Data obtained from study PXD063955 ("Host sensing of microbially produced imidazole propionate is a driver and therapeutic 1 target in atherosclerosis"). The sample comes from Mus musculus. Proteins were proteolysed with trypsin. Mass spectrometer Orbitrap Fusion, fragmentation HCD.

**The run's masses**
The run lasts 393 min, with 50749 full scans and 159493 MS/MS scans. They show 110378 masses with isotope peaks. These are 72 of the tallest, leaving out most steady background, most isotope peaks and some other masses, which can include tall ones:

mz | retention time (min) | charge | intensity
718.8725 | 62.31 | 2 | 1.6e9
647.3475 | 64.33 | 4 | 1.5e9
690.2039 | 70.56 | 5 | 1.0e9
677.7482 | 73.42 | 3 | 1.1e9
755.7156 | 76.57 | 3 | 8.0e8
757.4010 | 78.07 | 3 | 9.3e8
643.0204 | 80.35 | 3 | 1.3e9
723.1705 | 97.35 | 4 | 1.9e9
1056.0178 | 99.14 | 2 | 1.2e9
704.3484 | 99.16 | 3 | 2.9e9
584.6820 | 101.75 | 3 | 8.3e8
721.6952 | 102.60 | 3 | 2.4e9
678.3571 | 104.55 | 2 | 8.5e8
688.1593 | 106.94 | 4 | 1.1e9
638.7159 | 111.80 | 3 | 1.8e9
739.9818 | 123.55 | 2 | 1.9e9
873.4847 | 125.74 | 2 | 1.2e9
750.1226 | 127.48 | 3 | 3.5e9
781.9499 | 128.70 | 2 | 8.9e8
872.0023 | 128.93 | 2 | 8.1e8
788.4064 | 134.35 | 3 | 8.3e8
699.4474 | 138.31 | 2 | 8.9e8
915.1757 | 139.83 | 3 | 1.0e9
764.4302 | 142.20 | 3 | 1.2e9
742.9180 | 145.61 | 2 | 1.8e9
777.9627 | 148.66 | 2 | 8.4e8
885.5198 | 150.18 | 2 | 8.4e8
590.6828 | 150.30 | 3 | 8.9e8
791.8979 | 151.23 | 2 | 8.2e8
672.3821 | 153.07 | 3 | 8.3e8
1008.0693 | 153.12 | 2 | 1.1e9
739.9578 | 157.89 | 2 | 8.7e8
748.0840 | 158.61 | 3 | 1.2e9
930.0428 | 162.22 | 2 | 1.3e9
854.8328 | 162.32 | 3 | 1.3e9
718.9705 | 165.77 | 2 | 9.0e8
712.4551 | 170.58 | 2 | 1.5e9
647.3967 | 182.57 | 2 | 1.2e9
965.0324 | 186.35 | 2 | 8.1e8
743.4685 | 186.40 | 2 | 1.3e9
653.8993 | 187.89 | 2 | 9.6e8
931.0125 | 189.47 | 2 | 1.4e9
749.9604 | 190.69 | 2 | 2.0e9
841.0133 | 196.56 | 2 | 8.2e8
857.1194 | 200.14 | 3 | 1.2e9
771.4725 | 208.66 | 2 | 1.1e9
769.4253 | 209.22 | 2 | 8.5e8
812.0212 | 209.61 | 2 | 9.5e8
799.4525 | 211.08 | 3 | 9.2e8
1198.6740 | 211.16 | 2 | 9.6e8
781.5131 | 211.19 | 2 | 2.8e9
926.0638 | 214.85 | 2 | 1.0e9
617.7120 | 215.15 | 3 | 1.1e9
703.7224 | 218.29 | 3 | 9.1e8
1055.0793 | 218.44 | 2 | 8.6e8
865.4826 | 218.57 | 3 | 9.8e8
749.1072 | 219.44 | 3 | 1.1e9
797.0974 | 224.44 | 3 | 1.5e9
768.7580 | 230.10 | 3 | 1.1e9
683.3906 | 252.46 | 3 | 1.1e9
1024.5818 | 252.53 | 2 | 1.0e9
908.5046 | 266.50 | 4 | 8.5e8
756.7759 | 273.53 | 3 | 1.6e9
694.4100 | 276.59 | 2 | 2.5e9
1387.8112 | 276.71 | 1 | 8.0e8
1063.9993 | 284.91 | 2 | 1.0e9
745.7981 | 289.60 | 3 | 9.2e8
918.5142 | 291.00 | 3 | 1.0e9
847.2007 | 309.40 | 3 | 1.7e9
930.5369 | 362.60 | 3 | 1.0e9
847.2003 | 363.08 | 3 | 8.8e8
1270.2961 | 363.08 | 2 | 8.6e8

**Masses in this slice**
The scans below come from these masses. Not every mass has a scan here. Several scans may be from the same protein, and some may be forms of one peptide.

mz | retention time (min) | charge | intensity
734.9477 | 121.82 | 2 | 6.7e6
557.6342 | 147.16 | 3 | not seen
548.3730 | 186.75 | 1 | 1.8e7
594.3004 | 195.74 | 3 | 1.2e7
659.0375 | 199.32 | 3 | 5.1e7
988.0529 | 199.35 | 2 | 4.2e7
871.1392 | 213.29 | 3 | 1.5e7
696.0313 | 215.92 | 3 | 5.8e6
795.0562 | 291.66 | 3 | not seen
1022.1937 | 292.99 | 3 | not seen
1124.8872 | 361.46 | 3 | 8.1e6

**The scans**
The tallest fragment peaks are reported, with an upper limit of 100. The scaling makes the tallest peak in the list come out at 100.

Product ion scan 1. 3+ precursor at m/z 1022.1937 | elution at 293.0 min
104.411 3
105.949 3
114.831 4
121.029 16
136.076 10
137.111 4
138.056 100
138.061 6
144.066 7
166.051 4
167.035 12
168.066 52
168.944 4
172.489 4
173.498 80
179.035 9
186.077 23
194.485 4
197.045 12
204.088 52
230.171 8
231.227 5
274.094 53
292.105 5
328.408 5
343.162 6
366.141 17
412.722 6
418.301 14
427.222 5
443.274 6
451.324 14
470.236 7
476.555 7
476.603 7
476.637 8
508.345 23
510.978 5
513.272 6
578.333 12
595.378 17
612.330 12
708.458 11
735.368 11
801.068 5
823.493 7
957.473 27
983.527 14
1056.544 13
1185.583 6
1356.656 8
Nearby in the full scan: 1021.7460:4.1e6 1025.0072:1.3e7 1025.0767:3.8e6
Annotated peaks: y1 451.32, y2 508.35, y3 595.38, y4 708.46, y5 823.49, y6 983.53, b1 418.30, b2 578.33, b5 957.47, b6 1056.54, b7 1185.58, b9 1356.66, int ENV 343.16, immonium Y 136.08
Best match: [TMTpro]-IC[Carbamidomethyl]YTDVEGNLGVLENVC[Carbamidomethyl]DLSGK[TMTpro] isolated at M+1
Probability correct: 0.98
From: WD repeat and HMG-box DNA-binding protein 1 (Wdhd1, P59328)

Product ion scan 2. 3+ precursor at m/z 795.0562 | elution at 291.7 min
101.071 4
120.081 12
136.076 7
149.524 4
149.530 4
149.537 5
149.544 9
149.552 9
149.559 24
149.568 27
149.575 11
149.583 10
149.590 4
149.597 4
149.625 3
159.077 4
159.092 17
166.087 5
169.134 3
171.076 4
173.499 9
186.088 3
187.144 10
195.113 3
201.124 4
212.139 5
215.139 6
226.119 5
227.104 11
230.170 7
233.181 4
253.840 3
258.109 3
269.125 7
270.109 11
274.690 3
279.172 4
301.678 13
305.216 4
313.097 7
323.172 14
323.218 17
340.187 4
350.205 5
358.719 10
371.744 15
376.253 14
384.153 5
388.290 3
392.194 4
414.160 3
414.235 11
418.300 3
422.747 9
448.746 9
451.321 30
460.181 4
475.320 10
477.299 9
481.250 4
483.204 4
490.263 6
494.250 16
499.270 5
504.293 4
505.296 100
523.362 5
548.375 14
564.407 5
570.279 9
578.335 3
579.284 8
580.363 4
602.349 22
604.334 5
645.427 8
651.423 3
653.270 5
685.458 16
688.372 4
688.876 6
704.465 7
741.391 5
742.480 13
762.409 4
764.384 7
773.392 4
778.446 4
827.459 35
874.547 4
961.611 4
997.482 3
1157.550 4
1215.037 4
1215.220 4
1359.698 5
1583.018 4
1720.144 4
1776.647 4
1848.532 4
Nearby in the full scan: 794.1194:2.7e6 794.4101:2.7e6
Annotated peaks: y1 166.09, y2 279.17, b1 376.25, b2 505.30, b3 602.35, b5 827.46, b10 1359.70, y4-H2O 490.26, a2 477.30, int PPQ 323.17, int WSAD 460.18, int PPQC[Carbamidomethyl] 483.20, immonium Q 101.07, immonium F 120.08, immonium W 159.09, tag ion 305.22
Best match: [TMTpro]-AEPPQC[Carbamidomethyl]TSLAWSADGQTLF
Probability correct: 0.90
From: Small ribosomal subunit protein RACK1 (Rack1, P68040)

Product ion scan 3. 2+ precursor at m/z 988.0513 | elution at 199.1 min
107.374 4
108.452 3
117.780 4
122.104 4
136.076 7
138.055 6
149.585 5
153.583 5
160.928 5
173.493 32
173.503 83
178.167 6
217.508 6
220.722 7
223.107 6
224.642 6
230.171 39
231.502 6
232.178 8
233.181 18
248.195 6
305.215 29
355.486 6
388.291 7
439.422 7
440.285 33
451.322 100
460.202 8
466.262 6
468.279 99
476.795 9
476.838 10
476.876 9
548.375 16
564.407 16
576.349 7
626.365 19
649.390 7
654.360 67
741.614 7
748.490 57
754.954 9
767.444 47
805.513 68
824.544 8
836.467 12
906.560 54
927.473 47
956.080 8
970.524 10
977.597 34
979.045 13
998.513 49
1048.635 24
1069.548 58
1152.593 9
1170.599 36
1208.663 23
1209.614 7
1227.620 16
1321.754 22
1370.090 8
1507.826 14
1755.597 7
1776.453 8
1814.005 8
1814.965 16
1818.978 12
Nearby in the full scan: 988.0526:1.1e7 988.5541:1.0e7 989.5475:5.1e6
Annotated peaks: y1 451.32, y2 564.41, y4 748.49, y5 805.51, y6 906.56, y7 977.60, y8 1048.64, y9 1208.66, y10 1321.75, y11 1507.83, b1 468.28, b2 654.36, b3 767.44, b4 927.47, b5 998.51, b6 1069.55, b7 1170.60, b8 1227.62, b7-H2O 1152.59, b8-H2O 1209.61, a1 440.29, a2 626.37, parent-H2O^2 979.05, int WLC[Carbamidomethyl] 460.20, immonium Y 136.08, tag ion 305.22
Best match: [TMTpro]-YWLC[Carbamidomethyl]AATGPSIK[TMTpro]
Probability correct: 0.99
From: Small ribosomal subunit protein RACK1 (Rack1, P68040)

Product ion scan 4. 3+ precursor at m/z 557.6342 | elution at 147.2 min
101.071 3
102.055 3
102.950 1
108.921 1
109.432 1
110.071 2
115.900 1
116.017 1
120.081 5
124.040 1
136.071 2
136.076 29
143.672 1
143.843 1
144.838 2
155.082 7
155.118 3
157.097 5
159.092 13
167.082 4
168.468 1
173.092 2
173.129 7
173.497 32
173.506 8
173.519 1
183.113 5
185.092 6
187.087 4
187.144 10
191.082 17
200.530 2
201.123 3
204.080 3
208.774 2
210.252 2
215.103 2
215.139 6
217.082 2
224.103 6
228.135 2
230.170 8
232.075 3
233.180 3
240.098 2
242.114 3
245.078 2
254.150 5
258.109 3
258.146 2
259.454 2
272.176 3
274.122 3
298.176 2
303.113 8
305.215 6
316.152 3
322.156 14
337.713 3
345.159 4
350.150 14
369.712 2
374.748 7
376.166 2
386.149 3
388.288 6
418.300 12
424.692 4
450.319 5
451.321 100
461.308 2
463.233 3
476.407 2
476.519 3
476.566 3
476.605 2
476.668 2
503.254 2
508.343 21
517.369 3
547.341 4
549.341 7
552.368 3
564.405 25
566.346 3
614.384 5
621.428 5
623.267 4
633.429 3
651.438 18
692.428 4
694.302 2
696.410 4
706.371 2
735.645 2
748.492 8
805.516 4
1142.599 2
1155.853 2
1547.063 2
Against scan 3, this peptide measures about 304.21 Da lighter. Recurring here: that scan's y1, y2, y4 and y5. Moved by the same mass: that scan's b2 to 350.15, b3 to 463.23, b4 to 623.27, b5 to 694.30.
Annotated peaks: y1 451.32, y2 564.41, y3 651.44, y4 748.49, y4^2 374.75, y5 805.52, b2 350.15, b3 463.23, b4 623.27, b5 694.30, y3-H2O 633.43, a2 322.16, int GP 155.08, int PS-CO 157.10, int PS-H2O 167.08, int AT 173.09, int SI-CO 173.13, int SI-H2O 183.11, int PS 185.09, int SI 201.12, int C[Carbamidomethyl]A-CO 204.08, int GPS-H2O 224.10, int C[Carbamidomethyl]A 232.08, int GPS 242.11, int LC[Carbamidomethyl] 274.12, int PSI 298.18, int C[Carbamidomethyl]AA 303.11, int LC[Carbamidomethyl]A 345.16, immonium Y 136.08, immonium W 159.09, tag ion 305.22
Best match: YWLC[Carbamidomethyl]AATGPSIK[TMTpro]
Probability correct: 0.99
From: Small ribosomal subunit protein RACK1 (Rack1, P68040)

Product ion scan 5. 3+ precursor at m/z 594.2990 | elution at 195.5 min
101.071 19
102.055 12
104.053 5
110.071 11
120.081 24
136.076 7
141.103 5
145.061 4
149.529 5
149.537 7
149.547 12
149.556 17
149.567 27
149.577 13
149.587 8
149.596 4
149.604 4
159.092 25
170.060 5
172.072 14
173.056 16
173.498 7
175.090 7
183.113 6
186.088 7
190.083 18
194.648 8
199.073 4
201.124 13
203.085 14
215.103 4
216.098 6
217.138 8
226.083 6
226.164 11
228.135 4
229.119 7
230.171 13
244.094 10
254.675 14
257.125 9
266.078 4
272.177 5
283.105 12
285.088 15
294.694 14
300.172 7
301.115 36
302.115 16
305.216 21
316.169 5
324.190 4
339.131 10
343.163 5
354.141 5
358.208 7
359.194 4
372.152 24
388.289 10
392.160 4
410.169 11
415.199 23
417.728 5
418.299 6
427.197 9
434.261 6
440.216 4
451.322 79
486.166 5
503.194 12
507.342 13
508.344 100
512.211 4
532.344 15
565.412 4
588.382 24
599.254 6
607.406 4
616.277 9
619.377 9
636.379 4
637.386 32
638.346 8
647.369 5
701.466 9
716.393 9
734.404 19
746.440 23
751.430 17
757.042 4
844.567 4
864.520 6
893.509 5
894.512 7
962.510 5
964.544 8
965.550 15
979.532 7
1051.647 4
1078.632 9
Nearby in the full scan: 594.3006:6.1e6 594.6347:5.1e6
Annotated peaks: y1 451.32, y1^2 226.16, y2 508.34, y2^2 254.68, y3 637.39, y4 751.43, y5 864.52, y6 979.53, b2 173.06, b3 301.12, b4 372.15, b5 503.19, b6 616.28, y3-H2O 619.38, y4-NH3 734.40, y6-NH3 962.51, b3-H2O 283.11, b4-H2O 354.14, b5-NH3 486.17, b6-NH3 599.25, a2 145.06, int GQA 257.13, int AML 316.17, int DLN 343.16, int LWD 415.20, immonium Q 101.07, immonium E 102.06, immonium M 104.05, immonium W 159.09, tag ion 305.22
Best match: DGQAMLWDLNEGK[TMTpro]
Probability correct: 0.99
From: Small ribosomal subunit protein RACK1 (Rack1, P68040)

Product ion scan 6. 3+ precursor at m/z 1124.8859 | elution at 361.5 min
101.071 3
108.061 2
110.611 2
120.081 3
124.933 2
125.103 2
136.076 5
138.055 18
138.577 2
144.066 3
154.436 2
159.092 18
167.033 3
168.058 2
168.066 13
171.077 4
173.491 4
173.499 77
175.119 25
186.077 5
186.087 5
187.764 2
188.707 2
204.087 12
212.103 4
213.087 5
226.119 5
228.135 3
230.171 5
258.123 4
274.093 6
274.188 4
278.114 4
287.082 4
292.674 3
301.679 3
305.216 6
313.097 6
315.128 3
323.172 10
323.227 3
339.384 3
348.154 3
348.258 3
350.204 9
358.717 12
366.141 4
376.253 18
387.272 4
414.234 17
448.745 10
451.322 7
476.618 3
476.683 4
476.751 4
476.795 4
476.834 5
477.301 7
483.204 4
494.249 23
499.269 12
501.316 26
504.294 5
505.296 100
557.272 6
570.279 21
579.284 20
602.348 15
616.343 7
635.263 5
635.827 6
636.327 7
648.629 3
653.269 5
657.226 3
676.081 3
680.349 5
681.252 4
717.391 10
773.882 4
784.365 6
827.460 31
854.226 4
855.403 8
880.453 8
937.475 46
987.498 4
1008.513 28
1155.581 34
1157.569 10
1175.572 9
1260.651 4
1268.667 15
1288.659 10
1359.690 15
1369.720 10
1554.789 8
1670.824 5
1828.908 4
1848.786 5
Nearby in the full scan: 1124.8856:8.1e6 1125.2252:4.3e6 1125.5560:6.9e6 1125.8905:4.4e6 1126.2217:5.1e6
Against scan 2, this peptide measures about 989.49 Da heavier. Shared peaks include scan 2's b1, b2, b3, b5 and b10. Shifted by that mass: scan 2's y1 to 1155.58 (y10 here), y2 to 1268.67 (y11 here).
Annotated peaks: y1 175.12, y2 274.19, y3 387.27, y4 501.32, y5 616.34, y6 717.39, y7 880.45, y8 937.48, y9 1008.51, y10 1155.58, y11 1268.67, y12 1369.72, y14 1554.79, b1 376.25, b2 505.30, b3 602.35, b5 827.46, b6 987.50, b8 1175.57, b9 1288.66, b10 1359.69, b8-H2O 1157.57, a1 348.26, a2 477.30, int GQ 186.09, int PQ 226.12, int NL 228.14, int AW 258.12, int PPQ 323.17, int PPQC[Carbamidomethyl] 483.20, immonium Q 101.07, immonium F 120.08, immonium Y 136.08, immonium W 159.09, tag ion 305.22
Best match: [TMTpro]-AEPPQC[Carbamidomethyl]TSLAWSADGQTLFAGYTDNLVR
Probability correct: 0.99
From: Small ribosomal subunit protein RACK1 (Rack1, P68040)

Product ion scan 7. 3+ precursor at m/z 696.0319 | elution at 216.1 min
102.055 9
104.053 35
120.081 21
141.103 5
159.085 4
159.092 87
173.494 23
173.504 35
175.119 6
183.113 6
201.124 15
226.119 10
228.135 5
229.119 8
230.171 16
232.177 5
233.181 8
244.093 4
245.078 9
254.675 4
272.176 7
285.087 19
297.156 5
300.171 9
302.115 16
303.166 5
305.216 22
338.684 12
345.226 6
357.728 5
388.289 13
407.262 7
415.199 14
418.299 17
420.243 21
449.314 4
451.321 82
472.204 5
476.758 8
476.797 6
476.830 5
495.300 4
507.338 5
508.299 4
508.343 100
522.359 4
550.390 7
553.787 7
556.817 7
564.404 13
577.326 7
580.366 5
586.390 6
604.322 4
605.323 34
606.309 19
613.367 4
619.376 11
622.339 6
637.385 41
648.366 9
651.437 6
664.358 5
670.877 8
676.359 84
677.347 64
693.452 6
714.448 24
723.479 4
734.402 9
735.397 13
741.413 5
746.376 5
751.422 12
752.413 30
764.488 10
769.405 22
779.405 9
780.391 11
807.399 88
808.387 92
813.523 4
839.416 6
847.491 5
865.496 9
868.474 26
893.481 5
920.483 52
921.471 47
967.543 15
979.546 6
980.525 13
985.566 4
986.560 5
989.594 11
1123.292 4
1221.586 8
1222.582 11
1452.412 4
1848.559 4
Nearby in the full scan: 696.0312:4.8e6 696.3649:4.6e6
Against scan 5, the neutral mass is about 305.20 Da heavier. Shared peaks include scan 5's y1, y2, y2^2 and y3.
Annotated peaks: y1 451.32, y2 508.34, y2^2 254.68, y3 637.39, y4 752.41, y5 865.50, y6 980.53, b1 420.24, b3 605.32, b4 676.36, b5 807.40, b6 920.48, b8 1221.59, y3-H2O 619.38, y4-H2O 734.40, y5-H2O 847.49, a3 577.33, a4 648.37, a5 779.41, int DL-CO 201.12, int DL 229.12, int N[Deamidated]E 245.08, int LW-CO 272.18, int LW 300.17, int WD 302.12, int LWD 415.20, immonium E 102.06, immonium M 104.05, immonium W 159.09, tag ion 305.22, b8 M+1 1222.58
Best match: [TMTpro]-DGQAMLWDLN[Deamidated]EGK[TMTpro]
Probability correct: 0.98
From: Small ribosomal subunit protein RACK1 (Rack1, P68040)

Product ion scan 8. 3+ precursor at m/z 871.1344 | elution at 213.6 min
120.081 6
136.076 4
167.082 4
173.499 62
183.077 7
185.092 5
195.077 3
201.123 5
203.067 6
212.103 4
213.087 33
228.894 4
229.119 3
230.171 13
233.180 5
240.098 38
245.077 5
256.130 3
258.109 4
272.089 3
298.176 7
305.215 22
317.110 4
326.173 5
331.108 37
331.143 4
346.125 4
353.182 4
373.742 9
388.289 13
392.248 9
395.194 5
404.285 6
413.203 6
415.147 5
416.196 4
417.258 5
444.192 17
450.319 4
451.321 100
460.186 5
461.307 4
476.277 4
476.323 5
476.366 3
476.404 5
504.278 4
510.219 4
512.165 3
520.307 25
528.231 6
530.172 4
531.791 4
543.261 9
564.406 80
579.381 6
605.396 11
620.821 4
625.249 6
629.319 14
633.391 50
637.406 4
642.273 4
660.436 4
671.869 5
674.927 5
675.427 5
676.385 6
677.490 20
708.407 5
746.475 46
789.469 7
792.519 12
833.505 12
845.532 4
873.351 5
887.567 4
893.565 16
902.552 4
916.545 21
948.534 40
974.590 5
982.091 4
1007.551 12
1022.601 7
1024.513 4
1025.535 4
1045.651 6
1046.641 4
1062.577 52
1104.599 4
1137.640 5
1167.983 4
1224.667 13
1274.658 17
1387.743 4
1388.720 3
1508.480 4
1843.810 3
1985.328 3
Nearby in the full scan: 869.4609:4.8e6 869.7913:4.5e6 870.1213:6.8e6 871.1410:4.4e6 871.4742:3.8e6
Annotated peaks: y1 451.32, y2 564.41, y3 677.49, y4 792.52, y5 893.57, y6 1022.60, y7 1137.64, y8 1224.67, b1 392.25, b2 520.31, b3 633.39, b4 746.48, b5 833.51, b6 948.53, b7 1062.58, b9 1274.66, b10 1387.74, a3 605.40, int PD-CO 185.09, int LS 201.12, int SD 203.07, int NP 212.10, int PD 213.09, int DI 229.12, int DE 245.08, int SDN 317.11, int PDI 326.17, int DET 346.13, int PDIS 413.20, int PDISD 528.23, tag ion 305.22
Best match: [TMTpro]-SQILSDNPDISDETDIIK[TMTpro]
Probability correct: 0.99
From: WD repeat and HMG-box DNA-binding protein 1 (Wdhd1, P59328)

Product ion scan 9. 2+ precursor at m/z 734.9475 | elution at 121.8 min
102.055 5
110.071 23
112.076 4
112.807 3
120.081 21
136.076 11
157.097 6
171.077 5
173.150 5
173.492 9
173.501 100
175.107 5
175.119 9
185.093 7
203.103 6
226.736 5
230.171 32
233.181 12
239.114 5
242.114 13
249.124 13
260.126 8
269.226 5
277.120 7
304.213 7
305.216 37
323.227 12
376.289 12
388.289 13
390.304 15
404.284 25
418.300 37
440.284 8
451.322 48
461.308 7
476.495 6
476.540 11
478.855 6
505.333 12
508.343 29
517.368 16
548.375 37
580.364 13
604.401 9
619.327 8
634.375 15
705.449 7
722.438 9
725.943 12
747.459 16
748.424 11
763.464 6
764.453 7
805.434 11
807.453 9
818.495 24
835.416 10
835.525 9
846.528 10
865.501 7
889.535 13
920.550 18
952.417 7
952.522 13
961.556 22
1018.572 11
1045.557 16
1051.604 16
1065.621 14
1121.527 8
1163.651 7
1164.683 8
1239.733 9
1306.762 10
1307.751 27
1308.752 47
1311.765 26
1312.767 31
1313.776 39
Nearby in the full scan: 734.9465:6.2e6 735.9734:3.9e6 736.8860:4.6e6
Annotated peaks: y1 451.32, y2 580.36, y4 722.44, y5 835.53, y7 1051.60, b1 418.30, b2 505.33, b3 634.38, b4 747.46, b5 818.50, b6 889.54, b7 1018.57, a1 390.30, parent-H2O^2 725.94, immonium E 102.06, tag ion 305.22
Best match: [TMTpro]-LSELAAEK[TMTpro]
Probability correct: 0.99
From: WD repeat and HMG-box DNA-binding protein 1 (Wdhd1, P59328)

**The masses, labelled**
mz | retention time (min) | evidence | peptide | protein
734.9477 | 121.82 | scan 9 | [TMTpro]-LSELAAEK[TMTpro] | Wdhd1
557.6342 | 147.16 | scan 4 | YWLC[Carbamidomethyl]AATGPSIK[TMTpro] | Rack1
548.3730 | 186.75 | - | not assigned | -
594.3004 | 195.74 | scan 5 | DGQAMLWDLNEGK[TMTpro] | Rack1
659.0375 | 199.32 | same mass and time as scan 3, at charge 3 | [TMTpro]-YWLC[Carbamidomethyl]AATGPSIK[TMTpro] | Rack1
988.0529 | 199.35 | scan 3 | [TMTpro]-YWLC[Carbamidomethyl]AATGPSIK[TMTpro] | Rack1
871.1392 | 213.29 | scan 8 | [TMTpro]-SQILSDNPDISDETDIIK[TMTpro] | Wdhd1
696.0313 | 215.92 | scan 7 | [TMTpro]-DGQAMLWDLN[Deamidated]EGK[TMTpro] | Rack1
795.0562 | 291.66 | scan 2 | [TMTpro]-AEPPQC[Carbamidomethyl]TSLAWSADGQTLF | Rack1
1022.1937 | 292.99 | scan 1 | [TMTpro]-IC[Carbamidomethyl]YTDVEGNLGVLENVC[Carbamidomethyl]DLSGK[TMTpro] isolated at M+1 | Wdhd1
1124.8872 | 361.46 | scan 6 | [TMTpro]-AEPPQC[Carbamidomethyl]TSLAWSADGQTLFAGYTDNLVR | Rack1

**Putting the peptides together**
- Scans 1, 8 and 9: 3 peptides of WD repeat and HMG-box DNA-binding protein 1 (Wdhd1, P59328). These scans cover residues 288-309, 805-812 and 1020-1037 of its 1117 residues.
- Scans 2, 3, 4, 5, 6 and 7: 4 peptides of Small ribosomal subunit protein RACK1 (Rack1, P68040). These scans cover residues 213-225, 246-257 and 281-308 of its 317 residues.